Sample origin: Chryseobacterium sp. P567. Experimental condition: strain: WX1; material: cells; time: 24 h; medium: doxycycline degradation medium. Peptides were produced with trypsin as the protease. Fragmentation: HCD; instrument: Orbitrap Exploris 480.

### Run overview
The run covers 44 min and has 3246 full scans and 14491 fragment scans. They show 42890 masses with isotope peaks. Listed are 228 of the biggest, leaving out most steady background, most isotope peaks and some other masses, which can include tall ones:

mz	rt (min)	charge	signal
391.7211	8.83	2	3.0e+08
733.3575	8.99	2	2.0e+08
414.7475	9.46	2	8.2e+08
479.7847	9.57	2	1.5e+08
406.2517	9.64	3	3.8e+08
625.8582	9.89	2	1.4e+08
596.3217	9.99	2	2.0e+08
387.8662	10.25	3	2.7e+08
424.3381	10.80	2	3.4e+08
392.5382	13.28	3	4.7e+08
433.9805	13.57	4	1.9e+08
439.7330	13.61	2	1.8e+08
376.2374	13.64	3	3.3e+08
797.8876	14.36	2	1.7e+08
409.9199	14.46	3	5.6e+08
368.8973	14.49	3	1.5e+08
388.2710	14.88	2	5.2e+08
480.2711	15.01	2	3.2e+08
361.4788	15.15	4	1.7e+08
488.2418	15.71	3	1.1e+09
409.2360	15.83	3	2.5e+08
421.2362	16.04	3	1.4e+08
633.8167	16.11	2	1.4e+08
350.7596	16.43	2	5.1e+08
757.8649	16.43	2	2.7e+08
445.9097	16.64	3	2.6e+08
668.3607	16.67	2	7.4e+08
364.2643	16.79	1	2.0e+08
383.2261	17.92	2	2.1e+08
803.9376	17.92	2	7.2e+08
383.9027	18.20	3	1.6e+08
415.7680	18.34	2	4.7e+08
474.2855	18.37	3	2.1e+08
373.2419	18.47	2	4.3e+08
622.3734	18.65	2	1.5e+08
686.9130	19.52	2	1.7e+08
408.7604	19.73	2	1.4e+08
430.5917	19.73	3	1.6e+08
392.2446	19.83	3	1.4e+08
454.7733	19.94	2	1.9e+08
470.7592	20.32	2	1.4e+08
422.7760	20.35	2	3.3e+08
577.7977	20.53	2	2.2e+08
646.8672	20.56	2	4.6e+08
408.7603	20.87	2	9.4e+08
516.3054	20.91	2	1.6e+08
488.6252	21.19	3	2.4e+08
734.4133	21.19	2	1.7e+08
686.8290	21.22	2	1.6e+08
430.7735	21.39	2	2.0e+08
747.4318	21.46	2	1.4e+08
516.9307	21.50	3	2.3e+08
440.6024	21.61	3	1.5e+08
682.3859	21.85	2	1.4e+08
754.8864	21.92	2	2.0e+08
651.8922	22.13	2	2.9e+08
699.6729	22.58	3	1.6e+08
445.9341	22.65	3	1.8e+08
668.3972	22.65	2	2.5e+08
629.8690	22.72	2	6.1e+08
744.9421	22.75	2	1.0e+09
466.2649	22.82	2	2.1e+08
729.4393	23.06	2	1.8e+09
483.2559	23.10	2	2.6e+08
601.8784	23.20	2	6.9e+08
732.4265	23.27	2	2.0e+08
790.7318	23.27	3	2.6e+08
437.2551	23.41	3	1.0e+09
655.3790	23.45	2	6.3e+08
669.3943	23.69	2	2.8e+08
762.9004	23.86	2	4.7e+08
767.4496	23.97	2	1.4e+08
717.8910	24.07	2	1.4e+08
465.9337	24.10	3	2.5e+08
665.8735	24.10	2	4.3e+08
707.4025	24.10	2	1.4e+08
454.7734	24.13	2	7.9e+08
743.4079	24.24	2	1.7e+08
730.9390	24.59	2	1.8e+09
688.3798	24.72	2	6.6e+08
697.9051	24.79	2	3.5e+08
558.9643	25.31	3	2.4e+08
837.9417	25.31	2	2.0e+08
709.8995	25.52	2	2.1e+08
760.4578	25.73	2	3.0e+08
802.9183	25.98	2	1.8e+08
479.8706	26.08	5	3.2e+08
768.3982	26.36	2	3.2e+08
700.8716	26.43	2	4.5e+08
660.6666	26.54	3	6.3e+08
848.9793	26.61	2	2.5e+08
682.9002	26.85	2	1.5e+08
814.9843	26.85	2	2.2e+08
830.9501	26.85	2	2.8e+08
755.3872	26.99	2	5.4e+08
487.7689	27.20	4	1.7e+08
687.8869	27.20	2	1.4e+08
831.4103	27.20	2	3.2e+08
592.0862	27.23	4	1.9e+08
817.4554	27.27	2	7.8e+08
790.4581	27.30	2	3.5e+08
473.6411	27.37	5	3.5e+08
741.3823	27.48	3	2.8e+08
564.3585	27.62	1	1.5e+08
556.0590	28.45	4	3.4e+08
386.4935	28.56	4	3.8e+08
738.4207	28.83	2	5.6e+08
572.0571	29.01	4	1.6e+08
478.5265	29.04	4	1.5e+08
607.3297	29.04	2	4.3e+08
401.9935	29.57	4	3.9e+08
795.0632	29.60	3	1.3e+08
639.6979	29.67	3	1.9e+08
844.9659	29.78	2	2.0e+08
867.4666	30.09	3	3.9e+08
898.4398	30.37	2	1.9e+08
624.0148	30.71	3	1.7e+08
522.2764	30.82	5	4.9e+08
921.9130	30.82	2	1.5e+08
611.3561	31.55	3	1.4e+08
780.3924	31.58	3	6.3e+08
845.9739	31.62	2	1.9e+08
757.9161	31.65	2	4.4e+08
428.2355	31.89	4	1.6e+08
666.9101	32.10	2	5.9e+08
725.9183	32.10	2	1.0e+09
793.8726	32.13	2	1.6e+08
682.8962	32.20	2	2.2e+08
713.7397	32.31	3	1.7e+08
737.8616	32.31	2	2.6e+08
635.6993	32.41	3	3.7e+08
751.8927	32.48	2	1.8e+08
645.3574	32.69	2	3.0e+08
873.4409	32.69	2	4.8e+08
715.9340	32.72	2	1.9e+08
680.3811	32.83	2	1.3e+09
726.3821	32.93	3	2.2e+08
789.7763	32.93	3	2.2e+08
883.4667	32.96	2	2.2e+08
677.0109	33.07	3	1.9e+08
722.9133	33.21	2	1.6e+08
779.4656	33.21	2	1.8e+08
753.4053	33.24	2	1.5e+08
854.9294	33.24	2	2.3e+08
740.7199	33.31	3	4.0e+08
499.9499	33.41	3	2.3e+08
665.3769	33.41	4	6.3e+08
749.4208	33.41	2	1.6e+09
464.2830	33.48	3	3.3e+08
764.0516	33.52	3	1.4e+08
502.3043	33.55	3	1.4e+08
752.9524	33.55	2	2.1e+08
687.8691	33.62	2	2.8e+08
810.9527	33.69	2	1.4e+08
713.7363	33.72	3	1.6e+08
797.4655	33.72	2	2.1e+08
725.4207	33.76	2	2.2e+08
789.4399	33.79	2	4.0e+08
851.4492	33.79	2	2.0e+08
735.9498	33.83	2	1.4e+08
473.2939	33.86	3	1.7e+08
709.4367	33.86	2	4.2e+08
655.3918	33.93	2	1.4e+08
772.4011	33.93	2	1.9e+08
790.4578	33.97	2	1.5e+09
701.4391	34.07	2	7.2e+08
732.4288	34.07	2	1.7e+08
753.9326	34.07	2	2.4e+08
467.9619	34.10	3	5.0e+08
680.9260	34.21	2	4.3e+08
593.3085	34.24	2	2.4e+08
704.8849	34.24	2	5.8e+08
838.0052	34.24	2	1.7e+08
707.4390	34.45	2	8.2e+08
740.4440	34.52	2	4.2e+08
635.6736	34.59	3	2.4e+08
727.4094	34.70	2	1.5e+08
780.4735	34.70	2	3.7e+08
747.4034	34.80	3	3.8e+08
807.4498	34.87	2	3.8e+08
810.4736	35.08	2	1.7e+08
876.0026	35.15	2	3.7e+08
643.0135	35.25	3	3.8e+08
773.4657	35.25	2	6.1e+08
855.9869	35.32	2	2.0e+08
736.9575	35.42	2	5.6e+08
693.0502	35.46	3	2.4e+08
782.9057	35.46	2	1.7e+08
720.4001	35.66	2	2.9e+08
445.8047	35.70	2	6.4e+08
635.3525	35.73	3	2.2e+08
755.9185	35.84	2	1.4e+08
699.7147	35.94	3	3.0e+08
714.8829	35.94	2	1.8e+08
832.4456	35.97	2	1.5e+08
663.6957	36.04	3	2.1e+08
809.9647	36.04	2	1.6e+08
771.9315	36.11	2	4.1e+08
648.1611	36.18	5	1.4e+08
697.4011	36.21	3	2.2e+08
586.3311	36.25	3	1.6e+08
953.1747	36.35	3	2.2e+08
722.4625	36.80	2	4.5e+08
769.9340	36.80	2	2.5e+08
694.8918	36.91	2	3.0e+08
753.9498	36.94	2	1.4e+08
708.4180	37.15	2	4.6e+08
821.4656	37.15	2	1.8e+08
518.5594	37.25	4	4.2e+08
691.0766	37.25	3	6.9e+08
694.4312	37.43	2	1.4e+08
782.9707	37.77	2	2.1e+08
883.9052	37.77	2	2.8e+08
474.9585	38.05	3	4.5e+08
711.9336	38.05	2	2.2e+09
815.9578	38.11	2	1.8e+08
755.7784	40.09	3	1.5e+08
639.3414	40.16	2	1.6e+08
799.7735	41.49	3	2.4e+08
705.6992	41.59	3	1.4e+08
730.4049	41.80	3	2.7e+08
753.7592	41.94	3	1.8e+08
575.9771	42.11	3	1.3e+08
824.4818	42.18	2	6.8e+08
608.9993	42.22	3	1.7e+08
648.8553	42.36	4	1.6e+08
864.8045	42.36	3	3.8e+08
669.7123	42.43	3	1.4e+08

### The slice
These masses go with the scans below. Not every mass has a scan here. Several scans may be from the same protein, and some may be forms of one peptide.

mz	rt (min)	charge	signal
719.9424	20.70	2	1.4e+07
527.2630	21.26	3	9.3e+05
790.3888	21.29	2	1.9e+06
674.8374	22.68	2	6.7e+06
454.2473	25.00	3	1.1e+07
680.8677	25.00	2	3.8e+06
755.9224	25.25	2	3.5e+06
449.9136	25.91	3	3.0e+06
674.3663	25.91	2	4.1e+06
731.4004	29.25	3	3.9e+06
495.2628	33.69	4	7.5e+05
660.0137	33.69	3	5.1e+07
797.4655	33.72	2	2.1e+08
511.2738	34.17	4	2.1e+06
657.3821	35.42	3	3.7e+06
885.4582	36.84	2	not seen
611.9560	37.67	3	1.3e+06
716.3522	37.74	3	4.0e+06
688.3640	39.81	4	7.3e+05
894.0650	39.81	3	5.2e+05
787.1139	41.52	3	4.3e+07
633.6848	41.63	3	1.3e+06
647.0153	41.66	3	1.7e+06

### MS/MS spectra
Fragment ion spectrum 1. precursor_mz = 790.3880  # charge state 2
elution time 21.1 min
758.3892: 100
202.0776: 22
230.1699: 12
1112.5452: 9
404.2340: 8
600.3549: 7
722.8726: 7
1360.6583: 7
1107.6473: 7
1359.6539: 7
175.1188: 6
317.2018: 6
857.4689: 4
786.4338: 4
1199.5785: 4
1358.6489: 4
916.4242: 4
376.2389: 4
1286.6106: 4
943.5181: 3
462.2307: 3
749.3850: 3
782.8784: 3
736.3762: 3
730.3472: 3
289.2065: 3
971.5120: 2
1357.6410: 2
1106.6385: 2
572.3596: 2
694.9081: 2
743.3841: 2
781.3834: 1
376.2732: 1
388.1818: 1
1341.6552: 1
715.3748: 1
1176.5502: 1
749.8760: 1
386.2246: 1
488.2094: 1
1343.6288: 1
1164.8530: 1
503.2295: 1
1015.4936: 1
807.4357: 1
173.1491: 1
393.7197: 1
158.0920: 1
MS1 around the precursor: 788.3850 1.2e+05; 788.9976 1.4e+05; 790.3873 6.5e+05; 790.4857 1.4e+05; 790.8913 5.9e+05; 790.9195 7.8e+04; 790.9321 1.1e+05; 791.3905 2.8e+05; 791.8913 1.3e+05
Peaks accounted for: 175.1188 [y1]; 462.2307 [y4]; 1176.5502 [y10]; 317.2018 [b1]; 404.2340 [b2]; 600.3549 [b4]; 786.4338 [b5]; 857.4689 [b6]; 971.5120 [b7]; 158.0920 [y1-NH3]; 388.1818 [y3-NH3]; 730.3472 [y7-CH4SO]; 916.4242 [y8-CH4SO]; 1015.4936 [y9-CH4SO]; 1112.5452 [y10-CH4SO]; 1199.5785 [y11-CH4SO]; 386.2246 [b2-H2O]; 1341.6552 [b11-CH4SO]; 289.2065 [a1]; 376.2389 [a2]; 572.3596 [a4]; 943.5181 [a7]; 758.3892 [prec-CH4SO^2]; 781.3834 [prec-H2O^2]; 230.1699 [intact tag]
Peptide matches:
1) (+229.16)-SSPVWANM(+15.99)GTER | 0.99
Protein: Ribonucleoside-diphosphate reductase subunit alpha (EU348_05175, A0A411DJS0, Chryseobacterium indologenes)

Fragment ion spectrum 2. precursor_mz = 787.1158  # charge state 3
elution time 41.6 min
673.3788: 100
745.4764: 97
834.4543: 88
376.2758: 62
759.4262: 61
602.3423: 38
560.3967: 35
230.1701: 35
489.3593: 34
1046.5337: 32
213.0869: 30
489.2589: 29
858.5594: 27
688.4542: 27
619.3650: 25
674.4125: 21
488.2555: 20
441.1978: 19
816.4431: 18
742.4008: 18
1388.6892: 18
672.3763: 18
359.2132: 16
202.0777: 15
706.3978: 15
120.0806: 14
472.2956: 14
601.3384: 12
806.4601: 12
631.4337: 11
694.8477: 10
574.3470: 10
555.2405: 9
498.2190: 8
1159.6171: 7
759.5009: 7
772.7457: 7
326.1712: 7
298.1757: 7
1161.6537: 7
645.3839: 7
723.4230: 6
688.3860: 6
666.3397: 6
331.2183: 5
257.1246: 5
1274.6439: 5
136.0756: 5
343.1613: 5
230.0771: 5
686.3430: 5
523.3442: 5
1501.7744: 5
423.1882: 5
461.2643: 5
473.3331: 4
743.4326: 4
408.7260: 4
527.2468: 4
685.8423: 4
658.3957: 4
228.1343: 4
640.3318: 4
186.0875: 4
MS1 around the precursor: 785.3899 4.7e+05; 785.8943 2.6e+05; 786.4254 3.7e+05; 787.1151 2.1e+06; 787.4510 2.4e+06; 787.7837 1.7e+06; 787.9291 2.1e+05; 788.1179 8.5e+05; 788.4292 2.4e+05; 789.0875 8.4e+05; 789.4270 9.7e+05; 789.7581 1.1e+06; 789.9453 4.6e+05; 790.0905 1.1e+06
Peaks accounted for: 376.2758 [y1]; 489.3593 [y2]; 560.3967 [y3]; 631.4337 [y4]; 688.4542 [y5]; 745.4764 [y6]; 858.5594 [y7]; 359.2132 [b1]; 472.2956 [b2]; 619.3650 [b3]; 706.3978 [b4]; 834.4543 [b5]; 1046.5337 [b7]; 1159.6171 [b8]; 1274.6439 [b9]; 1388.6892 [b11]; 1501.7744 [b12]; 688.3860 [b4-H2O]; 816.4431 [b5-H2O]; 331.2183 [a1]; 806.4601 [a5]; 186.0875 [int GGA]; 213.0869 [int PD]; 228.1343 [int GGL]; 230.0771 [int DGG]; 257.1246 [int GGAA]; 326.1712 [int PDI]; 343.1613 [int IDGG]; 441.1978 [int PDID]; 498.2190 [int PDIDG]; 555.2405 [int PDIDGG]; 120.0806 [imm(F)]; 230.1701 [intact tag]
Peptide matches:
1) (+229.16)-EIFSQPDIDGGLIGGAALK(+229.16) | 0.99
Protein: Triosephosphate isomerase (tpiA, A0A411DQL2, Chryseobacterium indologenes)

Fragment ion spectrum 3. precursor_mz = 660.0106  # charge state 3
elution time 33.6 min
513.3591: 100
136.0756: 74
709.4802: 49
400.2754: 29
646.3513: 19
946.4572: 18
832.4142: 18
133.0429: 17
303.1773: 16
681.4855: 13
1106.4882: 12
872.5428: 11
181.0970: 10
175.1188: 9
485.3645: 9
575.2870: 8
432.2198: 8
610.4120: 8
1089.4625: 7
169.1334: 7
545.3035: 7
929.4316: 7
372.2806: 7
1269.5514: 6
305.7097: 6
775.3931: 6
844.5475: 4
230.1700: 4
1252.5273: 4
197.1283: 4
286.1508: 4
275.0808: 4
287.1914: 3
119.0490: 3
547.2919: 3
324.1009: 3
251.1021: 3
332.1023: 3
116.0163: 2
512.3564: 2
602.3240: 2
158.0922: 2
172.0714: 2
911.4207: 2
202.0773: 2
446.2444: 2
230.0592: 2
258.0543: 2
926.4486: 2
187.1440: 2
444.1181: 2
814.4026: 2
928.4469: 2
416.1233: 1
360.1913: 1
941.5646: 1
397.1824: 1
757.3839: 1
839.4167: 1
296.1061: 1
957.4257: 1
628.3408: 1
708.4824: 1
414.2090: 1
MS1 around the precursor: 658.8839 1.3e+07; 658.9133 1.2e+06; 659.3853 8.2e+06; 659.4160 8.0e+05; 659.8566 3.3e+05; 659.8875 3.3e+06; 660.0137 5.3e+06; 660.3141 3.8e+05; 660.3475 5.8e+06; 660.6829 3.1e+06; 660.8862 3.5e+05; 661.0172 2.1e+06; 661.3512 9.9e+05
Peaks accounted for: 175.1188 [y1]; 303.1773 [y2]; 432.2198 [y3]; 545.3035 [y4]; 646.3513 [y5]; 775.3931 [y6]; 832.4142 [y7]; 946.4572 [y8]; 1106.4882 [y9]; 1269.5514 [y10]; 287.1914 [b1]; 400.2754 [b2]; 513.3591 [b3]; 610.4120 [b4]; 709.4802 [b5]; 872.5428 [b6]; 158.0922 [y1-NH3]; 286.1508 [y2-NH3]; 414.2090 [y3-H2O]; 628.3408 [y5-H2O]; 757.3839 [y6-H2O]; 814.4026 [y7-H2O]; 928.4469 [y8-H2O]; 929.4316 [y8-NH3]; 1089.4625 [y9-NH3]; 1252.5273 [y10-NH3]; 372.2806 [a2]; 485.3645 [a3]; 681.4855 [a5]; 844.5475 [a6]; 169.1334 [int PV-CO]; 172.0714 [int NG]; 197.1283 [int PV]; 275.0808 [int C(+57.02)N]; 296.1061 [int YC(+57.02)-CO]; 324.1009 [int YC(+57.02)]; 332.1023 [int C(+57.02)NG]; 360.1913 [int PVY]; 133.0429 [imm(C(cam))]; 136.0756 [imm(Y)]; 230.1700 [intact tag]
Peptide matches:
1) (+229.16)-GLIPVYC(+57.02)NGETLEQR | 0.99
Protein: Triosephosphate isomerase (tpiA, A0A411DQL2, Chryseobacterium indologenes)

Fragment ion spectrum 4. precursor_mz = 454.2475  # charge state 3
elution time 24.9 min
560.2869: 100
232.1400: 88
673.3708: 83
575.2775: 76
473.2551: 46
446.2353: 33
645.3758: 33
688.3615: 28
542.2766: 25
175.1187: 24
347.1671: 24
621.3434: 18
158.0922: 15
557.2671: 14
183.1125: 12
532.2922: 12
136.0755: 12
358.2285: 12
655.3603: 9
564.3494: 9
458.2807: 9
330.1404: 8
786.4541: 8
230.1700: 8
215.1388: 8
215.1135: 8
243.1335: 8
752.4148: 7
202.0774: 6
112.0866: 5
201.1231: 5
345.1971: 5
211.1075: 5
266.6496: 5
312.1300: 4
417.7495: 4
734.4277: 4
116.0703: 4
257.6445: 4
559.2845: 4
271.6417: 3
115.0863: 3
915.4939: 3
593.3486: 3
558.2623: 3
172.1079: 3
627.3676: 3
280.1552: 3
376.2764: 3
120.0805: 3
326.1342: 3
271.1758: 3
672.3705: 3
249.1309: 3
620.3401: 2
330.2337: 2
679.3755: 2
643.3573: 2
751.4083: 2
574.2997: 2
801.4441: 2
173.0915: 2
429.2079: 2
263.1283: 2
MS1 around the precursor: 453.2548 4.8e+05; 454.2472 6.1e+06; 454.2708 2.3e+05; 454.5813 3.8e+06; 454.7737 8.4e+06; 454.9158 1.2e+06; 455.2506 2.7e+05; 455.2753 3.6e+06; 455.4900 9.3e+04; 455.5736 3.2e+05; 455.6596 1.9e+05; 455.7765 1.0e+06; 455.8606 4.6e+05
Peaks accounted for: 175.1187 [y1]; 232.1400 [y2]; 347.1671 [y3]; 446.2353 [y4]; 575.2775 [y5]; 688.3615 [y6]; 801.4441 [y7]; 358.2285 [b1]; 473.2551 [b2]; 560.2869 [b3]; 673.3708 [b4]; 786.4541 [b5]; 915.4939 [b6]; 158.0922 [y1-NH3]; 215.1135 [y2-NH3]; 330.1404 [y3-NH3]; 429.2079 [y4-NH3]; 557.2671 [y5-H2O]; 542.2766 [b3-H2O]; 655.3603 [b4-H2O]; 330.2337 [a1]; 532.2922 [a3]; 645.3758 [a4]; 183.1125 [int SL-H2O]; 201.1231 [int SL]; 215.1388 [int IE-CO]; 243.1335 [int IE]; 112.0866 [imm(R-NH3)]; 230.1700 [intact tag]
Peptide matches:
1) (+229.16)-QDSLIEVDGR | 0.99
Protein: Crp/Fnr family transcriptional regulator (EU348_13230, A0A411DP00, Chryseobacterium indologenes)

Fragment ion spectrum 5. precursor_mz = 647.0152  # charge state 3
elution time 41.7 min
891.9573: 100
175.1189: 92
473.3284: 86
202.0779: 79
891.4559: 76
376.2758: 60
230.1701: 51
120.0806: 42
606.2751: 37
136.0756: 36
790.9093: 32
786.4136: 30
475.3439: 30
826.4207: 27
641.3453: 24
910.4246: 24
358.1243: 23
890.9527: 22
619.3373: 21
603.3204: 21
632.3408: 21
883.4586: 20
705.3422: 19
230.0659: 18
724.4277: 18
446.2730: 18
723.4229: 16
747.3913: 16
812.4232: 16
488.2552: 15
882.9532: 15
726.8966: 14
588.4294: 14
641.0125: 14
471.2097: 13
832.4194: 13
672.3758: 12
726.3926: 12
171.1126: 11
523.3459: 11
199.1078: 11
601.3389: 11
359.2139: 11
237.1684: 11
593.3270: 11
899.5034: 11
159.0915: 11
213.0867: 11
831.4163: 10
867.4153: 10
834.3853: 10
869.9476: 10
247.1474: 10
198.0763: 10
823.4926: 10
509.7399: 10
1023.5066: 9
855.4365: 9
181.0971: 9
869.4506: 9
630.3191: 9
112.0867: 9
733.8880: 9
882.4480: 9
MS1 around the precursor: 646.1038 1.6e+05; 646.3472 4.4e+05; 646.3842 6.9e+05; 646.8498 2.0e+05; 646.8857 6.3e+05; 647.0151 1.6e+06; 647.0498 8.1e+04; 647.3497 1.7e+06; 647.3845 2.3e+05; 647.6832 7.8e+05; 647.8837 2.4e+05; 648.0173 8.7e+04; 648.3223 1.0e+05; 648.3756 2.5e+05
Peaks accounted for: 175.1189 [y1]; 446.2730 [y4]; 726.3926 [y14^2]; 790.9093 [y15^2]; 359.2139 [b1]; 488.2552 [b2]; 601.3389 [b3]; 672.3758 [b4]; 786.4136 [b5]; 899.5034 [b6]; 910.4246 [y9-NH3]; 1023.5066 [y10-NH3]; 641.0125 [prec-H2O^3]; 641.3453 [prec-NH3^3]; 112.0867 [imm(R-NH3)]; 230.1701 [intact tag]; 726.8966 [y14^2 13C]
Peptide matches:
1) (+229.16)-EEIANIIGTATESAIR + a sodium ion in place of a proton (+21.982 Da) (site open) | 0.90
Protein: Crp/Fnr family transcriptional regulator (EU348_13230, A0A411DP00, Chryseobacterium indologenes)

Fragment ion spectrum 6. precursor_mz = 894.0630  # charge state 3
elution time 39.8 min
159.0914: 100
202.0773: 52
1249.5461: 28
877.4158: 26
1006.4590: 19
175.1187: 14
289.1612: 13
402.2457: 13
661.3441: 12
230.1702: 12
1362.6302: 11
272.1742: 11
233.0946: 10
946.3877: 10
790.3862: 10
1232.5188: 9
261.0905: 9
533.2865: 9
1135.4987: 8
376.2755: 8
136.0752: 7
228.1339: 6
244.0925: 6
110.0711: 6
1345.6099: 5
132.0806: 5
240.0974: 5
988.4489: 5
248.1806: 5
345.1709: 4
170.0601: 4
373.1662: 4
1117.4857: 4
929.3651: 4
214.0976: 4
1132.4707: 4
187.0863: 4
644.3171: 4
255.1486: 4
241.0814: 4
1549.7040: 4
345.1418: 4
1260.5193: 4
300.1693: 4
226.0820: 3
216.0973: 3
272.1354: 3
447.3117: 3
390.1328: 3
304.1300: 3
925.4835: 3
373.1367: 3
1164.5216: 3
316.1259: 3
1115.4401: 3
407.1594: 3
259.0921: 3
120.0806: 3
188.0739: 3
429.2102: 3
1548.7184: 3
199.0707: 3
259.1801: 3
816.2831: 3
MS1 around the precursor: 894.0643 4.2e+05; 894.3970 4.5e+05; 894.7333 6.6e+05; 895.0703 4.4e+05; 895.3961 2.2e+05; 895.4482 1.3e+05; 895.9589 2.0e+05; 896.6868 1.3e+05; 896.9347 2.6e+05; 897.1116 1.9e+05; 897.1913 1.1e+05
Peaks accounted for: 175.1187 [y1]; 289.1612 [y2]; 402.2457 [y3]; 533.2865 [y4]; 661.3441 [y5]; 790.3862 [y6]; 877.4158 [y7]; 1006.4590 [y8]; 1135.4987 [y9]; 1249.5461 [y10]; 1362.6302 [y11]; 1548.7184 [y12]; 261.0905 [b2]; 390.1328 [b3]; 946.3877 [b8]; 1132.4707 [b9]; 272.1354 [y2-NH3]; 644.3171 [y5-NH3]; 988.4489 [y8-H2O]; 1117.4857 [y9-H2O]; 1232.5188 [y10-NH3]; 1345.6099 [y11-NH3]; 816.2831 [b7-NH3]; 929.3651 [b8-NH3]; 1115.4401 [b9-NH3]; 233.0946 [a2]; 216.0973 [int NE-CO]; 226.0820 [int NE-H2O]; 228.1339 [int NI]; 241.0814 [int EE-H2O]; 244.0925 [int NE]; 259.0921 [int EE]; 272.1742 [int IW-CO]; 300.1693 [int IW]; 316.1259 [int NSN]; 345.1418 [int SEQ]; 345.1709 [int WW-CO]; 373.1367 [int NEE]; 373.1662 [int WW]; 429.2102 [int NSNI]; 159.0914 [imm(W)]
Peptide matches:
1) MEEQNSNIWWLNEESEQMLNR | 0.99
Protein: Ribonucleoside-diphosphate reductase subunit alpha (EU348_05175, A0A411DJS0, Chryseobacterium indologenes)

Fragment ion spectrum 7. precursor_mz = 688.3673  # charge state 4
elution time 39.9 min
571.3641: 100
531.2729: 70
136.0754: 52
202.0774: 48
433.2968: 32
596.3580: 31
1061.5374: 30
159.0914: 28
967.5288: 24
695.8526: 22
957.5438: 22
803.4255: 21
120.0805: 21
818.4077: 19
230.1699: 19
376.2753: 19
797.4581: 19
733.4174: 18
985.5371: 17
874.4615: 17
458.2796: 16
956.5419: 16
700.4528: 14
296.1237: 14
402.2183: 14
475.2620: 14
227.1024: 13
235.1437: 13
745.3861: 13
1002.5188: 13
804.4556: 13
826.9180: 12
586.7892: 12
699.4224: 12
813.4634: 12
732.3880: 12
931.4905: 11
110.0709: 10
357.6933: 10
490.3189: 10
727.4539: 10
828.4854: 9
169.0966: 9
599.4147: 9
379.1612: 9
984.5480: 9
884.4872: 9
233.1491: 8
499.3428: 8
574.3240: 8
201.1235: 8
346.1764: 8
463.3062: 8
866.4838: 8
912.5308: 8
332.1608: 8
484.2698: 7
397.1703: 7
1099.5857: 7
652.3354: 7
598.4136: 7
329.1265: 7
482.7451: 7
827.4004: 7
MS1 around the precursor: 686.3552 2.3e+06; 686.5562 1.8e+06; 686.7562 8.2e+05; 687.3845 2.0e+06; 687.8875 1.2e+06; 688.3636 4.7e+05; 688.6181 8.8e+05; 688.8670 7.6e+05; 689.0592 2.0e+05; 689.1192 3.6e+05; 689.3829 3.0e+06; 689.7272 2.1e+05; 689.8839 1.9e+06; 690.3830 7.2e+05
Peaks accounted for: 376.2753 [y1]; 433.2968 [y2]; 596.3580 [y3]; 733.4174 [y4]; 804.4556 [y5]; 482.7451 [y6^2]; 1061.5374 [y7]; 531.2729 [y7^2]; 652.3354 [y9^2]; 695.8526 [y10^2]; 745.3861 [y11^2]; 826.9180 [y12^2]; 458.2796 [b2]; 571.3641 [b3]; 797.4581 [b5]; 884.4872 [b6]; 985.5371 [b7]; 586.7892 [y8-H2O^2]; 818.4077 [y12-NH3^2]; 874.4615 [y13-H2O^2]; 866.4838 [b6-H2O]; 967.5288 [b7-H2O]; 957.5438 [a7]; 201.1235 [int SL]; 227.1024 [int PE]; 329.1265 [int PC(+57.02)A]; 110.0709 [imm(H)]; 136.0754 [imm(Y)]; 230.1699 [intact tag]
Peptide matches:
1) (+229.16)-DLIPESTIYVSLEPC(+57.02)AHYGK(+229.16) | 0.99
Protein: Riboflavin biosynthesis protein RibD (ribD, A0A411DPK2, Chryseobacterium indologenes)

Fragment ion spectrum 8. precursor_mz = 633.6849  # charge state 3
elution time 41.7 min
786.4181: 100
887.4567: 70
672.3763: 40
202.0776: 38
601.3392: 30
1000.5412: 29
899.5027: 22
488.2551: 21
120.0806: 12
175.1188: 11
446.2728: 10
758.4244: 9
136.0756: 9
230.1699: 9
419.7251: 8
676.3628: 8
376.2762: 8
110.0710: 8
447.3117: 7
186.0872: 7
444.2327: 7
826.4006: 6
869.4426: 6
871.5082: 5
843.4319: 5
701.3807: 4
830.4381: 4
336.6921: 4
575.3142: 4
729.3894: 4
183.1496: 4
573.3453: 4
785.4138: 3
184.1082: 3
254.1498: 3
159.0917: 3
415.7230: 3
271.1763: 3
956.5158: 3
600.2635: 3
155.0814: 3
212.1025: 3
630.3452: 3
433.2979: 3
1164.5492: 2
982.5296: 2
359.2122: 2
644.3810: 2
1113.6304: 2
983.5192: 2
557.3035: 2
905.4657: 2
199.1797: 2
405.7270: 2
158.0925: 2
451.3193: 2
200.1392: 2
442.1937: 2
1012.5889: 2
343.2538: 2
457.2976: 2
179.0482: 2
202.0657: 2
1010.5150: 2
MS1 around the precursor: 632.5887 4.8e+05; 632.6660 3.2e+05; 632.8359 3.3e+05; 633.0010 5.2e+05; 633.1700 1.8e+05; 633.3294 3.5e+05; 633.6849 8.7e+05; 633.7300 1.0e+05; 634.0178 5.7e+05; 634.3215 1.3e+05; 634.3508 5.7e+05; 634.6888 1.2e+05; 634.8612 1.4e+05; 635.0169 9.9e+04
Compared with scan 5, this peptide measures about 39.99 Da lighter. Shared peaks include that scan's b1, b2, b3, b4, b5, b6, y1 and y4.
Peaks accounted for: 175.1188 [y1]; 446.2728 [y4]; 575.3142 [y5]; 676.3628 [y6]; 830.4381 [y8]; 415.7230 [y8^2]; 887.4567 [y9]; 444.2327 [y9^2]; 1000.5412 [y10]; 1113.6304 [y11]; 359.2122 [b1]; 488.2551 [b2]; 601.3392 [b3]; 672.3763 [b4]; 786.4181 [b5]; 899.5027 [b6]; 1012.5889 [b7]; 158.0925 [y1-NH3]; 271.1763 [y2-NH3]; 557.3035 [y5-H2O]; 729.3894 [y7-H2O]; 869.4426 [y9-H2O]; 982.5296 [y10-H2O]; 983.5192 [y10-NH3]; 573.3453 [a3]; 644.3810 [a4]; 758.4244 [a5]; 871.5082 [a6]; 155.0814 [int T(-18.01)A]; 186.0872 [int AN]; 212.1025 [int GT(-18.01)A]; 254.1498 [int IGT(-18.01)]; 230.1699 [intact tag]
Peptide matches:
1) (+229.16)-EEIANIIGT(-18.01)ATESAIR | 0.80
2) (+229.16)-EEIANIIGTAT(-18.01)ESAIR | 0.05
Protein: Crp/Fnr family transcriptional regulator (EU348_13230, A0A411DP00, Chryseobacterium indologenes)

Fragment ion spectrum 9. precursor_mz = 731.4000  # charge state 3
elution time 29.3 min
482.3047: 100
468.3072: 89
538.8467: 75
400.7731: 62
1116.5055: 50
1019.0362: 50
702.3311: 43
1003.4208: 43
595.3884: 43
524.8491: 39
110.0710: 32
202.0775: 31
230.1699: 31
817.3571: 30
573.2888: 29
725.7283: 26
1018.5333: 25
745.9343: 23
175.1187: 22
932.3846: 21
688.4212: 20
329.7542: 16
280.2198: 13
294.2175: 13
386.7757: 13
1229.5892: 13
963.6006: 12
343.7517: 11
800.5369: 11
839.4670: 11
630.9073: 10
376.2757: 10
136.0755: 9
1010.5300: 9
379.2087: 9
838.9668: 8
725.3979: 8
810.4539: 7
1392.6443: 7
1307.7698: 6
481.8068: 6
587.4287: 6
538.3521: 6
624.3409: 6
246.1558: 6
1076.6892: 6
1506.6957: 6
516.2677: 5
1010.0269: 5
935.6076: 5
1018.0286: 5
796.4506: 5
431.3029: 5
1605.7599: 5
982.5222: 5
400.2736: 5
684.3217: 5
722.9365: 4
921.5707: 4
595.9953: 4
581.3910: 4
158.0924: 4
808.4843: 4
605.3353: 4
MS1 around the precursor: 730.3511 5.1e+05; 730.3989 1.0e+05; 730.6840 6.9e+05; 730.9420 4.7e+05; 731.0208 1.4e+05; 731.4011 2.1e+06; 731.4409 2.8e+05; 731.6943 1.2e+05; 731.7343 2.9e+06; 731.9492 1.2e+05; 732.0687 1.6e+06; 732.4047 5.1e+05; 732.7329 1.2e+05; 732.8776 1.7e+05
Peaks accounted for: 175.1187 [y1]; 379.2087 [y3]; 516.2677 [y4]; 573.2888 [y5]; 702.3311 [y6]; 817.3571 [y7]; 932.3846 [y8]; 1003.4208 [y9]; 1116.5055 [y10]; 1229.5892 [y11]; 1392.6443 [y12]; 1506.6957 [y13]; 1605.7599 [y14]; 587.4287 [b1]; 294.2175 [b1^2]; 343.7517 [b2^2]; 800.5369 [b3]; 400.7731 [b3^2]; 963.6006 [b4]; 482.3047 [b4^2]; 1076.6892 [b5]; 538.8467 [b5^2]; 595.3884 [b6^2]; 630.9073 [b7^2]; 688.4212 [b8^2]; 745.9343 [b9^2]; 810.4539 [b10^2]; 838.9668 [b11^2]; 158.0924 [y1-NH3]; 684.3217 [y6-H2O]; 935.6076 [a4]; 725.3979 [prec-H2O^3]; 725.7283 [prec-NH3^3]; 110.0710 [imm(H)]; 136.0755 [imm(Y)]; 230.1699 [intact tag]; 839.4670 [b11^2 13C]
Peptide matches:
1) (+229.16)-K(+229.16)VNYILADDEGHGFR | 0.99
Protein: S9 family peptidase (EU348_11230, A0A411DMX8, Chryseobacterium indologenes)

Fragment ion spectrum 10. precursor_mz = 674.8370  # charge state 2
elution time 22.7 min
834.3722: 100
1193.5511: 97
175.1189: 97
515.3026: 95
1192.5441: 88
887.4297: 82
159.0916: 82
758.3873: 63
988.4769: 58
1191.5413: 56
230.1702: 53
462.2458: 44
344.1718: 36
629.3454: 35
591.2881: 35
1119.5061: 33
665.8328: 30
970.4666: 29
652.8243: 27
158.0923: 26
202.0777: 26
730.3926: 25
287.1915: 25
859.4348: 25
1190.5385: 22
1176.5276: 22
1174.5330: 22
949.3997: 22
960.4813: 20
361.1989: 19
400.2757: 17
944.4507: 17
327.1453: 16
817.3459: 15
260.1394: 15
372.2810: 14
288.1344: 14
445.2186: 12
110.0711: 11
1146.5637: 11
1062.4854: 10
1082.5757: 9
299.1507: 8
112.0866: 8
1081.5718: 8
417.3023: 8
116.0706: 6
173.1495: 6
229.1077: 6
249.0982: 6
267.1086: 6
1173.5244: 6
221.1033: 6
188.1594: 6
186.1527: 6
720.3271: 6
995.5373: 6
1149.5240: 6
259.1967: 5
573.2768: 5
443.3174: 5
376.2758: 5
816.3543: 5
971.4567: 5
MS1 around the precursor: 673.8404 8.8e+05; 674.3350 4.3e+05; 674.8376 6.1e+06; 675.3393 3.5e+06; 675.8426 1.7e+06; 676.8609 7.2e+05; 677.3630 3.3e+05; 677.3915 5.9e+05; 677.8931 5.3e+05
Peaks accounted for: 175.1189 [y1]; 361.1989 [y2]; 462.2458 [y3]; 591.2881 [y4]; 720.3271 [y5]; 834.3722 [y6]; 949.3997 [y7]; 1062.4854 [y8]; 287.1915 [b1]; 400.2757 [b2]; 515.3026 [b3]; 629.3454 [b4]; 758.3873 [b5]; 887.4297 [b6]; 988.4769 [b7]; 158.0923 [y1-NH3]; 344.1718 [y2-NH3]; 445.2186 [y3-NH3]; 573.2768 [y4-H2O]; 817.3459 [y6-NH3]; 970.4666 [b7-H2O]; 971.4567 [b7-NH3]; 259.1967 [a1]; 372.2810 [a2]; 730.3926 [a5]; 859.4348 [a6]; 960.4813 [a7]; 665.8328 [prec-H2O^2]; 260.1394 [int TW-CO]; 288.1344 [int TW]; 112.0866 [imm(R-NH3)]; 159.0916 [imm(W)]; 230.1702 [intact tag]
Peptide matches:
1) (+229.16)-GLDNEETWR | 0.99
Protein: Ribonucleoside-diphosphate reductase subunit alpha (EU348_05175, A0A411DJS0, Chryseobacterium indologenes)

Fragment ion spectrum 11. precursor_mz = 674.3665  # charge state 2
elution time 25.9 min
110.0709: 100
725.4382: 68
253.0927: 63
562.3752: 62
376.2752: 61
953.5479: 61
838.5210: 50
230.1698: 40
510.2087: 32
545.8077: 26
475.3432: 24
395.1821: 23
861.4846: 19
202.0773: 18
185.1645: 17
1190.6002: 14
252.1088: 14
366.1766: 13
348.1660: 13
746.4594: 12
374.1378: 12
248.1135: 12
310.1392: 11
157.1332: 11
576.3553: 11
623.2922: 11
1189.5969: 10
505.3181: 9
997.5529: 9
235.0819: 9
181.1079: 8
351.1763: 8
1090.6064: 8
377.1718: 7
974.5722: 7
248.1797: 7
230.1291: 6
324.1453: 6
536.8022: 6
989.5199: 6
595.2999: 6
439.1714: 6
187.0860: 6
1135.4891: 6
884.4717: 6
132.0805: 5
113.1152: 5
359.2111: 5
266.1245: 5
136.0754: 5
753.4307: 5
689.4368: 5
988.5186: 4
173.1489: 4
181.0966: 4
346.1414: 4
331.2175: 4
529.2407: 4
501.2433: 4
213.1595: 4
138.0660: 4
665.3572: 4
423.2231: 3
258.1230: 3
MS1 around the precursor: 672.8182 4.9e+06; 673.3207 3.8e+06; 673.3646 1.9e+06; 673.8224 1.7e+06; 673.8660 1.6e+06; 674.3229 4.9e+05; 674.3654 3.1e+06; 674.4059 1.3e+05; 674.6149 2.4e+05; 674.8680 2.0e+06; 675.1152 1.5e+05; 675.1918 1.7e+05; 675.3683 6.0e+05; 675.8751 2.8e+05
Peaks accounted for: 376.2752 [y1]; 475.3432 [y2]; 562.3752 [y3]; 725.4382 [y4]; 838.5210 [y5]; 953.5479 [y6]; 1090.6064 [y7]; 545.8077 [y7^2]; 258.1230 [b2]; 395.1821 [b3]; 510.2087 [b4]; 623.2922 [b5]; 536.8022 [y7-H2O^2]; 377.1718 [b3-H2O]; 230.1291 [a2]; 595.2999 [a5]; 665.3572 [prec-H2O^2]; 253.0927 [int HD]; 324.1453 [int WH]; 366.1766 [int HDL]; 439.1714 [int WHD]; 529.2407 [int HDLY]; 110.0709 [imm(H)]; 136.0754 [imm(Y)]; 230.1698 [intact tag]
Peptide matches:
1) AWHDLYSVK(+229.16) | 0.99
Protein: S9 family peptidase (EU348_11230, A0A411DMX8, Chryseobacterium indologenes)

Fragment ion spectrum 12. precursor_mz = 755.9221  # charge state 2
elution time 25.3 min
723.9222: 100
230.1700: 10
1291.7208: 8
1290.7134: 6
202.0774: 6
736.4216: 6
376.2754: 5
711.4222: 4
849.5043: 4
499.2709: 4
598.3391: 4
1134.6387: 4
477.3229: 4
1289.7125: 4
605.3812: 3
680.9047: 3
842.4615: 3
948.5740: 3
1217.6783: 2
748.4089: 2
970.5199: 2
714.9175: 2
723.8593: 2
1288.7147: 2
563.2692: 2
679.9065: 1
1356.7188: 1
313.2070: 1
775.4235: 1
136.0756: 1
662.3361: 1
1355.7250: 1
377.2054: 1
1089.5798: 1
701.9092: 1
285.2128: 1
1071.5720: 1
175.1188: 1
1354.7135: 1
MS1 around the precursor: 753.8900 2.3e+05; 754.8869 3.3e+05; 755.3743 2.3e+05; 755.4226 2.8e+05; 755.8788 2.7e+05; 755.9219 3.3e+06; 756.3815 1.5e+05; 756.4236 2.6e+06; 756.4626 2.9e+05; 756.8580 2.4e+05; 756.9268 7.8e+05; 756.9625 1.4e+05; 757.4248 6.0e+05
Peaks accounted for: 376.2754 [y1]; 477.3229 [y2]; 605.3812 [y3]; 736.4216 [y4]; 849.5043 [y5]; 948.5740 [y6]; 1134.6387 [y8]; 377.2054 [b1]; 563.2692 [b3]; 662.3361 [b4]; 775.4235 [b5]; 499.2709 [b3-CH4SO]; 598.3391 [b4-CH4SO]; 711.4222 [b5-CH4SO]; 842.4615 [b6-CH4SO]; 970.5199 [b7-CH4SO]; 1071.5720 [b8-CH4SO]; 723.9222 [prec-CH4SO^2]; 230.1700 [intact tag]
Peptide matches:
1) (+229.16)-M(+15.99)GEVIMQTK(+229.16) | 0.99
Protein: Ribonucleoside-diphosphate reductase subunit alpha (EU348_05175, A0A411DJS0, Chryseobacterium indologenes)

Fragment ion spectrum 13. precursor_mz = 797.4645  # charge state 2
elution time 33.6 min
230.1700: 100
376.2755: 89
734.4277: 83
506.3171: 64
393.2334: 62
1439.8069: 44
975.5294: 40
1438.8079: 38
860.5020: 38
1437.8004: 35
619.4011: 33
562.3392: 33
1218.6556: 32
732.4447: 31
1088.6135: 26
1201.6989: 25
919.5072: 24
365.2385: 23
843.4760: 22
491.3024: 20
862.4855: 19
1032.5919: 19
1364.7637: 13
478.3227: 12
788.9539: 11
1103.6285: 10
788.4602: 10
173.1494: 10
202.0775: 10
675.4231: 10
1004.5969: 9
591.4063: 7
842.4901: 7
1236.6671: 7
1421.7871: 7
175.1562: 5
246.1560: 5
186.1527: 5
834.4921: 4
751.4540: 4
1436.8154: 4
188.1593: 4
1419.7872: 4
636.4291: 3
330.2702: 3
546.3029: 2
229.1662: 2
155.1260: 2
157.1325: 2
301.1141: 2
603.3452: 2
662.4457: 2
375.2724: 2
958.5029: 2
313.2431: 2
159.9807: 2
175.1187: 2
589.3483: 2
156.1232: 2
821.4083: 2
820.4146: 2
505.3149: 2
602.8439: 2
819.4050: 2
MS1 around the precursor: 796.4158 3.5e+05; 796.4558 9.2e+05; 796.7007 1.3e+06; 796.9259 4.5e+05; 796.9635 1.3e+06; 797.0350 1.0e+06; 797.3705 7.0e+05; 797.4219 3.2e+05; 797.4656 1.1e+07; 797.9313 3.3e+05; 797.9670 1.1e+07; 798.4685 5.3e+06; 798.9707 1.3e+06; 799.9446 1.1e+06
Peaks accounted for: 376.2755 [y1]; 491.3024 [y2]; 562.3392 [y3]; 675.4231 [y4]; 732.4447 [y5]; 860.5020 [y6]; 975.5294 [y7]; 1088.6135 [y8]; 1201.6989 [y9]; 393.2334 [b1]; 506.3171 [b2]; 619.4011 [b3]; 734.4277 [b4]; 862.4855 [b5]; 919.5072 [b6]; 1032.5919 [b7]; 1103.6285 [b8]; 1218.6556 [b9]; 842.4901 [y6-H2O]; 843.4760 [y6-NH3]; 958.5029 [y7-NH3]; 365.2385 [a1]; 478.3227 [a2]; 591.4063 [a3]; 834.4921 [a5]; 1004.5969 [a7]; 788.4602 [prec-H2O^2]; 788.9539 [prec-NH3^2]; 301.1141 [int DQG]; 230.1700 [intact tag]
Peptide matches:
1) (+229.16)-YLIDQGIADK(+229.16) | 0.99
Protein: S9 family peptidase (EU348_11230, A0A411DMX8, Chryseobacterium indologenes)

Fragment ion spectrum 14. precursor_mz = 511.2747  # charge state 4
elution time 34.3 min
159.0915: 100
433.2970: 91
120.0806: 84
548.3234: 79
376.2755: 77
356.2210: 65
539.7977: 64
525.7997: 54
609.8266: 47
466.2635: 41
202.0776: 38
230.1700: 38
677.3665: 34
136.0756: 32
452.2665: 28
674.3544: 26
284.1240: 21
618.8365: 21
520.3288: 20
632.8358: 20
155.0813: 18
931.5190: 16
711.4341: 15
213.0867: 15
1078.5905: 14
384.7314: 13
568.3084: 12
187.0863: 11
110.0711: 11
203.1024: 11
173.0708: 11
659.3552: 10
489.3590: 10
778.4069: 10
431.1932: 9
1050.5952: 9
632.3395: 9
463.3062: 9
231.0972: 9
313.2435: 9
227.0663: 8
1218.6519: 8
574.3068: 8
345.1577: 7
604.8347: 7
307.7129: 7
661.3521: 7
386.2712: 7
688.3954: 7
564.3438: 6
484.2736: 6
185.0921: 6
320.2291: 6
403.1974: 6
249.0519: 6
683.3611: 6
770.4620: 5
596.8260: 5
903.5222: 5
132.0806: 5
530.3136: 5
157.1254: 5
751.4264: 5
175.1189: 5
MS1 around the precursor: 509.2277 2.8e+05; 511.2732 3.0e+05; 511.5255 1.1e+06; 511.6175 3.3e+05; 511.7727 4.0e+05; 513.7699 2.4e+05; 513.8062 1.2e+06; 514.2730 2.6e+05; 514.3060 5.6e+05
Peaks accounted for: 376.2755 [y1]; 433.2970 [y2]; 548.3234 [y3]; 677.3665 [y4]; 778.4069 [y5]; 386.2712 [b1]; 711.4341 [b4]; 356.2210 [b4^2]; 384.7314 [b5^2]; 931.5190 [b6]; 466.2635 [b6^2]; 1078.5905 [b7]; 539.7977 [b7^2]; 632.8358 [b8^2]; 683.3611 [b9^2]; 530.3136 [y3-H2O]; 659.3552 [y4-H2O]; 751.4264 [b5-NH3]; 674.3544 [b9-H2O^2]; 903.5222 [a6]; 1050.5952 [a7]; 203.1024 [int TE-CO]; 213.0867 [int TE-H2O]; 231.0972 [int TE]; 120.0806 [imm(F)]; 136.0756 [imm(Y)]; 159.0915 [imm(W)]; 230.1700 [intact tag]
Peptide matches:
1) (+229.16)-RPLN(+0.98)GYFWTEDGK(+229.16) | 0.95
Protein: S9 family peptidase (EU348_11230, A0A411DMX8, Chryseobacterium indologenes)

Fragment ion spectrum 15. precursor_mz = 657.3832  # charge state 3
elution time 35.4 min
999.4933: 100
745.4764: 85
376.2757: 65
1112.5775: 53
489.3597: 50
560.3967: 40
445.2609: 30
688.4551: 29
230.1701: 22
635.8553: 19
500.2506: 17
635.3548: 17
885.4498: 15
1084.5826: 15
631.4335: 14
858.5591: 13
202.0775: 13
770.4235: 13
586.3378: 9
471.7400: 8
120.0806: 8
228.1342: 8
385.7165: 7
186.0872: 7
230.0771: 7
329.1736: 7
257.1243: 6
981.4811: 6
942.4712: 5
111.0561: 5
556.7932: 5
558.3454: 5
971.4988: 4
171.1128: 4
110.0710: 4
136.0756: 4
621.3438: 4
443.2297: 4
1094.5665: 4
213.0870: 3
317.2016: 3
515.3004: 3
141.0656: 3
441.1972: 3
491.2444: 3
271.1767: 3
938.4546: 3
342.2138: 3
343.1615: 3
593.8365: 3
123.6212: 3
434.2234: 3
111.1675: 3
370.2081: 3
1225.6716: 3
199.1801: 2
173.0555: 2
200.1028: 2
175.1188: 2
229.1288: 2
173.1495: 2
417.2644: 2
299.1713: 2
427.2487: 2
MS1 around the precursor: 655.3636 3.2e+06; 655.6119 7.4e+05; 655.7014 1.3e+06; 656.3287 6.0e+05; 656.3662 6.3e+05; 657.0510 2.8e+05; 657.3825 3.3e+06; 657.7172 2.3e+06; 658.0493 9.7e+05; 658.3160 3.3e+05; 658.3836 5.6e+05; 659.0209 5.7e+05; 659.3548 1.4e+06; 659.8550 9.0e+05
Against scan 2, this peptide measures about 389.20 Da lighter. Shared peaks include scan 2's y1, y2, y3, y4, y5, y6 and y7. Moved by the same mass: scan 2's b4 to 317.2016 (b1 here), b5 to 445.2609 (b2 here), b8 to 770.4235 (b5 here), b9 to 885.4498 (b6 here), b11 to 999.4933 (b8 here).
Peaks accounted for: 376.2757 [y1]; 489.3597 [y2]; 560.3967 [y3]; 631.4335 [y4]; 688.4551 [y5]; 745.4764 [y6]; 858.5591 [y7]; 317.2016 [b1]; 445.2609 [b2]; 770.4235 [b5]; 885.4498 [b6]; 942.4712 [b7]; 999.4933 [b8]; 1112.5775 [b9]; 1225.6716 [b10]; 427.2487 [b2-H2O]; 981.4811 [b8-H2O]; 1094.5665 [b9-H2O]; 417.2644 [a2]; 971.4988 [a8]; 1084.5826 [a9]; 171.1128 [int GL]; 173.0555 [int DG]; 186.0872 [int GGA]; 200.1028 [int GAA]; 213.0870 [int PD]; 228.1342 [int GGL]; 230.0771 [int DGG]; 257.1243 [int GGAA]; 299.1713 [int IGGA]; 343.1615 [int IDGG]; 441.1972 [int PDID]; 230.1701 [intact tag]
Peptide matches:
1) (+229.16)-SQPDIDGGLIGGAALK(+229.16) | 0.99
Protein: Triosephosphate isomerase (tpiA, A0A411DQL2, Chryseobacterium indologenes)

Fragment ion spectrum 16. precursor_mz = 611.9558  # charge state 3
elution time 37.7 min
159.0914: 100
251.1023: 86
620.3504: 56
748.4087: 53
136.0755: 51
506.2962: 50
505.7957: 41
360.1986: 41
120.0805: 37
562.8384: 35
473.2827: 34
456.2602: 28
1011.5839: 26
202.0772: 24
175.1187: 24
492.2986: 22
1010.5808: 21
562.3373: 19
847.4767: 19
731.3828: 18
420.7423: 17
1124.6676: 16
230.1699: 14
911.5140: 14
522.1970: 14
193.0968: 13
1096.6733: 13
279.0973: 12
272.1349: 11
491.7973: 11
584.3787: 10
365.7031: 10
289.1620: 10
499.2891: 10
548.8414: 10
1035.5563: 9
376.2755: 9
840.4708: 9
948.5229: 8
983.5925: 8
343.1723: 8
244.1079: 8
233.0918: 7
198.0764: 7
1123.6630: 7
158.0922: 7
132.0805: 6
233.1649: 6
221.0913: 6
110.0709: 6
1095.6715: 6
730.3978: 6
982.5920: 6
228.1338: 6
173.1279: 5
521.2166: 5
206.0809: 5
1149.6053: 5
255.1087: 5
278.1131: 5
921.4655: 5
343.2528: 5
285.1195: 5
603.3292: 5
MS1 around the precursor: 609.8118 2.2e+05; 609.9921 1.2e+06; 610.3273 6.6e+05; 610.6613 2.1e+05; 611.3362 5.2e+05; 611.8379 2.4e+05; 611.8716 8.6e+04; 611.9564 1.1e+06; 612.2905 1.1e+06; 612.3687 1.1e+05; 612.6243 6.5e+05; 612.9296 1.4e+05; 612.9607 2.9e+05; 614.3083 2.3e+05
Peaks accounted for: 175.1187 [y1]; 289.1620 [y2]; 360.1986 [y3]; 473.2827 [y4]; 620.3504 [y5]; 748.4087 [y6]; 847.4767 [y7]; 948.5229 [y8]; 1035.5563 [y9]; 1149.6053 [y10]; 279.0973 [b2]; 522.1970 [b4]; 158.0922 [y1-NH3]; 272.1349 [y2-NH3]; 343.1723 [y3-NH3]; 456.2602 [y4-NH3]; 603.3292 [y5-NH3]; 731.3828 [y6-NH3]; 251.1023 [a2]; 193.0968 [int GY-CO]; 221.0913 [int GY]; 228.1338 [int VQ]; 244.1079 [int WG]; 278.1131 [int YN]; 521.2166 [int WGYN]; 120.0805 [imm(F)]; 136.0755 [imm(Y)]; 159.0914 [imm(W)]
Peptide matches:
1) DYWGYNSTVQFLANR | 0.99
Protein: S9 family peptidase (EU348_11230, A0A411DMX8, Chryseobacterium indologenes)

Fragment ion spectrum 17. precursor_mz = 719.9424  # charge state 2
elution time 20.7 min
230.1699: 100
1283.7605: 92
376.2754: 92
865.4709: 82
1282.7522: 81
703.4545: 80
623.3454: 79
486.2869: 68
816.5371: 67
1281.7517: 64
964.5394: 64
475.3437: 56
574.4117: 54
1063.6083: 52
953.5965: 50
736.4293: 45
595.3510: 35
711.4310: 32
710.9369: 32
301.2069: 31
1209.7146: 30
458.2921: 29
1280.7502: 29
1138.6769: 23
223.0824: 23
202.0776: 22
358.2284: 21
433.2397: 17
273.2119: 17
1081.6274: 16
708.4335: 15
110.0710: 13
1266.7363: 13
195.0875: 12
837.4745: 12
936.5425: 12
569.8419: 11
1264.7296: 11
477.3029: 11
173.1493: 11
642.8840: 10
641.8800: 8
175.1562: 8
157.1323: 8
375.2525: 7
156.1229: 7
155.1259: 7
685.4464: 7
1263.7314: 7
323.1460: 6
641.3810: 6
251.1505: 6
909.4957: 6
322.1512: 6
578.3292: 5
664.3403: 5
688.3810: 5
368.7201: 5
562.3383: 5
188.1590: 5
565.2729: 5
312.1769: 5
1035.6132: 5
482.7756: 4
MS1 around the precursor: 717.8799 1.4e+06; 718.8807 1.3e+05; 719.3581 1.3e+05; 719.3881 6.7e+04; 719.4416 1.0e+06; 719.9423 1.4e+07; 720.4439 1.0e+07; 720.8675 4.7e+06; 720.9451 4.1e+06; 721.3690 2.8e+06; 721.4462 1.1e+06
Peaks accounted for: 376.2754 [y1]; 475.3437 [y2]; 574.4117 [y3]; 703.4545 [y4]; 816.5371 [y5]; 953.5965 [y6]; 477.3029 [y6^2]; 1138.6769 [y8]; 569.8419 [y8^2]; 301.2069 [b1]; 358.2284 [b2]; 486.2869 [b3]; 623.3454 [b4]; 312.1769 [b4^2]; 736.4293 [b5]; 368.7201 [b5^2]; 865.4709 [b6]; 433.2397 [b6^2]; 964.5394 [b7]; 482.7756 [b7^2]; 1063.6083 [b8]; 685.4464 [y4-H2O]; 273.2119 [a1]; 458.2921 [a3]; 595.3510 [a4]; 708.4335 [a5]; 837.4745 [a6]; 936.5425 [a7]; 1035.6132 [a8]; 710.9369 [prec-H2O^2]; 711.4310 [prec-NH3^2]; 251.1505 [int HL]; 323.1460 [int GQH]; 110.0710 [imm(H)]; 230.1699 [intact tag]
Peptide matches:
1) (+229.16)-AGQHLEVVK(+229.16) | 0.99
Protein: Triosephosphate isomerase (tpiA, A0A411DQL2, Chryseobacterium indologenes)

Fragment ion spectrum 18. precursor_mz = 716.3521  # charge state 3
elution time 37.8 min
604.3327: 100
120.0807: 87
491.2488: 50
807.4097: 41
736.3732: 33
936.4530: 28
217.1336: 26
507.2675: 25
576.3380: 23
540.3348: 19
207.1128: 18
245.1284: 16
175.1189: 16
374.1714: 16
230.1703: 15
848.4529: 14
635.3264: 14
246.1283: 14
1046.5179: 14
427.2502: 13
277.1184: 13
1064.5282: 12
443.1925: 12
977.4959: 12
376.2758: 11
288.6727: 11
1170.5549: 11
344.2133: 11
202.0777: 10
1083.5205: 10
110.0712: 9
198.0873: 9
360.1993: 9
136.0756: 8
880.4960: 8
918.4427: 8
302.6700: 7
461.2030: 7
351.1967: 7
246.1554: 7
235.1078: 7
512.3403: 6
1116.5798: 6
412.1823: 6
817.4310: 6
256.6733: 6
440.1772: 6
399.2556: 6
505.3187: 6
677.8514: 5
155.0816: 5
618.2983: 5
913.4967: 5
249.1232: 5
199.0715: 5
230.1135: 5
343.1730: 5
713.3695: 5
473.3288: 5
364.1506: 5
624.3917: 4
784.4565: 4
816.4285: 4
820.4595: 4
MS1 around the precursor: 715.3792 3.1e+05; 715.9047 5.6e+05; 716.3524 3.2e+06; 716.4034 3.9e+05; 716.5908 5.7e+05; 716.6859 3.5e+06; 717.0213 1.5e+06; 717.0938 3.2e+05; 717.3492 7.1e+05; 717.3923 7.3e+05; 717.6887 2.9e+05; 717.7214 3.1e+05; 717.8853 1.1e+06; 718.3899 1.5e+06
Peaks accounted for: 175.1189 [y1]; 246.1554 [y2]; 360.1993 [y3]; 507.2675 [y4]; 635.3264 [y5]; 736.3732 [y6]; 807.4097 [y7]; 936.4530 [y8]; 1083.5205 [y9]; 1170.5549 [y10]; 344.2133 [b1]; 491.2488 [b2]; 604.3327 [b3]; 848.4529 [b5]; 977.4959 [b6]; 1064.5282 [b7]; 343.1730 [y3-NH3]; 618.2983 [y5-NH3]; 918.4427 [y8-H2O]; 427.2502 [b2-CH4SO]; 540.3348 [b3-CH4SO]; 784.4565 [b5-CH4SO]; 913.4967 [b6-CH4SO]; 1046.5179 [b7-H2O]; 576.3380 [a3]; 820.4595 [a5]; 207.1128 [int SF-CO]; 217.1336 [int PF-CO]; 230.1135 [int TQ]; 235.1078 [int SF]; 245.1284 [int PF]; 249.1232 [int FE-CO]; 277.1184 [int FE]; 364.1506 [int FES]; 374.1714 [int PFE]; 461.2030 [int PFES]; 120.0807 [imm(F)]; 230.1703 [intact tag]
Peptide matches:
1) (+229.16)-NM(+15.99)IPFESFEATQFNAR | 0.99
Protein: Ribonucleoside-diphosphate reductase subunit alpha (EU348_05175, A0A411DJS0, Chryseobacterium indologenes)

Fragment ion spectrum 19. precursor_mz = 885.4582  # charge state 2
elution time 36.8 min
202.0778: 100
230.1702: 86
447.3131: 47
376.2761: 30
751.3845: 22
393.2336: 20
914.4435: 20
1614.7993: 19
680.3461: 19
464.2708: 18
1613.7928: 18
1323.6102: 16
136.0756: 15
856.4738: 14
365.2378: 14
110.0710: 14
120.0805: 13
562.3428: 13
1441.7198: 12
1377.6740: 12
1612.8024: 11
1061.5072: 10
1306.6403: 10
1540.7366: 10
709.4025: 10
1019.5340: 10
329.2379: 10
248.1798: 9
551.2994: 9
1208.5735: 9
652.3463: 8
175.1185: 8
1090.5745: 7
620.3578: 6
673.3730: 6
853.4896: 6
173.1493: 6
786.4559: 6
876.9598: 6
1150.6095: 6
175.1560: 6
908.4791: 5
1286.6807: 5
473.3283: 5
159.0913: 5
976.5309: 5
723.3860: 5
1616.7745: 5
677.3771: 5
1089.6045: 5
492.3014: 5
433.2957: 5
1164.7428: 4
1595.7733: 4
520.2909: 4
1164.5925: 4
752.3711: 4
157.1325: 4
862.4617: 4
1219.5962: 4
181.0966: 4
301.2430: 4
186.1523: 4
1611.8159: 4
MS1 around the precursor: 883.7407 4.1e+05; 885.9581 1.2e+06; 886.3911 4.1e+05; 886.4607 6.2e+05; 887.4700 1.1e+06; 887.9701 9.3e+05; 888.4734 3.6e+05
Peaks accounted for: 376.2761 [y1]; 447.3131 [y2]; 562.3428 [y3]; 709.4025 [y4]; 856.4738 [y5]; 1019.5340 [y6]; 1090.5745 [y7]; 1219.5962 [y8]; 1306.6403 [y9]; 1377.6740 [y10]; 393.2336 [b1]; 464.2708 [b2]; 551.2994 [b3]; 680.3461 [b4]; 751.3845 [b5]; 914.4435 [b6]; 1061.5072 [b7]; 1208.5735 [b8]; 1323.6102 [b9]; 365.2378 [a1]; 652.3463 [a4]; 723.3860 [a5]; 876.9598 [prec-NH3^2]; 120.0805 [imm(F)]; 136.0756 [imm(Y)]; 230.1702 [intact tag]
Peptide matches:
1) (+229.16)-YASEAYFFDAK(+229.16) | 0.99
Protein: S9 family peptidase (EU348_11230, A0A411DMX8, Chryseobacterium indologenes)

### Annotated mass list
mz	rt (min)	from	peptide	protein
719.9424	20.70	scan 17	(+229.16)-AGQHLEVVK(+229.16)	tpiA
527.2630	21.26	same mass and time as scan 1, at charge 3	(+229.16)-SSPVWANM(+15.99)GTER	Ribonucleoside-diphosphate reductase subunit alpha (A0A411DJS0)
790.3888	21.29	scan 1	(+229.16)-SSPVWANM(+15.99)GTER	Ribonucleoside-diphosphate reductase subunit alpha (A0A411DJS0)
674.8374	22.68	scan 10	(+229.16)-GLDNEETWR	Ribonucleoside-diphosphate reductase subunit alpha (A0A411DJS0)
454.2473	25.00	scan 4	(+229.16)-QDSLIEVDGR	Crp/Fnr family transcriptional regulator (A0A411DP00)
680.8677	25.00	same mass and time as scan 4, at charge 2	(+229.16)-QDSLIEVDGR	Crp/Fnr family transcriptional regulator (A0A411DP00)
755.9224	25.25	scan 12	(+229.16)-M(+15.99)GEVIMQTK(+229.16)	Ribonucleoside-diphosphate reductase subunit alpha (A0A411DJS0)
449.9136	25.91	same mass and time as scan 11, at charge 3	AWHDLYSVK(+229.16)	S9 family peptidase (A0A411DMX8)
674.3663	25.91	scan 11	AWHDLYSVK(+229.16)	S9 family peptidase (A0A411DMX8)
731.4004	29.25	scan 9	(+229.16)-K(+229.16)VNYILADDEGHGFR	S9 family peptidase (A0A411DMX8)
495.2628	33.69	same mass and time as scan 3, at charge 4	(+229.16)-GLIPVYC(+57.02)NGETLEQR	tpiA
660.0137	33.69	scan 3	(+229.16)-GLIPVYC(+57.02)NGETLEQR	tpiA
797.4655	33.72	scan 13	(+229.16)-YLIDQGIADK(+229.16)	S9 family peptidase (A0A411DMX8)
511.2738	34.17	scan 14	(+229.16)-RPLN(+0.98)GYFWTEDGK(+229.16)	S9 family peptidase (A0A411DMX8)
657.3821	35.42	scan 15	(+229.16)-SQPDIDGGLIGGAALK(+229.16)	tpiA
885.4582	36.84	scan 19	(+229.16)-YASEAYFFDAK(+229.16)	S9 family peptidase (A0A411DMX8)
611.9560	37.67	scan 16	DYWGYNSTVQFLANR	S9 family peptidase (A0A411DMX8)
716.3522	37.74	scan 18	(+229.16)-NM(+15.99)IPFESFEATQFNAR	Ribonucleoside-diphosphate reductase subunit alpha (A0A411DJS0)
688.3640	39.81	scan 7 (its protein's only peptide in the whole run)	(+229.16)-DLIPESTIYVSLEPC(+57.02)AHYGK(+229.16)	ribD (rests on one peptide)
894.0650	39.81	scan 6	MEEQNSNIWWLNEESEQMLNR	Ribonucleoside-diphosphate reductase subunit alpha (A0A411DJS0)
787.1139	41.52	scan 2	(+229.16)-EIFSQPDIDGGLIGGAALK(+229.16)	tpiA
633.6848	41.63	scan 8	(+229.16)-EEIANIIGT(-18.01)ATESAIR (site uncertain)	Crp/Fnr family transcriptional regulator (A0A411DP00)
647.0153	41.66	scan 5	(+229.16)-EEIANIIGTATESAIR and a sodium ion in place of a proton (+21.982 Da), position not fixed by the fragments	Crp/Fnr family transcriptional regulator (A0A411DP00)

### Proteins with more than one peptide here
- Scans 1, 6, 10, 12 and 18: 5 peptides of Ribonucleoside-diphosphate reductase subunit alpha (EU348_05175, A0A411DJS0, Chryseobacterium indologenes). These scans cover residues 1-21, 66-77, 99-107, 338-353 and 441-449 of its 552 residues.
- Scans 2, 3, 15 and 17: 4 peptides of Triosephosphate isomerase (tpiA, A0A411DQL2, Chryseobacterium indologenes). These scans cover residues 121-135, 137-145 and 222-240 of its 252 residues.
- Scans 4, 5 and 8: 2 peptides of Crp/Fnr family transcriptional regulator (EU348_13230, A0A411DP00, Chryseobacterium indologenes). These scans cover residues 188-203 and 210-219 of its 237 residues.
- Scans 9, 11, 13, 14, 16 and 19: 6 peptides of S9 family peptidase (EU348_11230, A0A411DMX8, Chryseobacterium indologenes). These scans cover residues 80-92, 158-166, 344-354, 421-435, 476-485 and 602-616 of its 677 residues.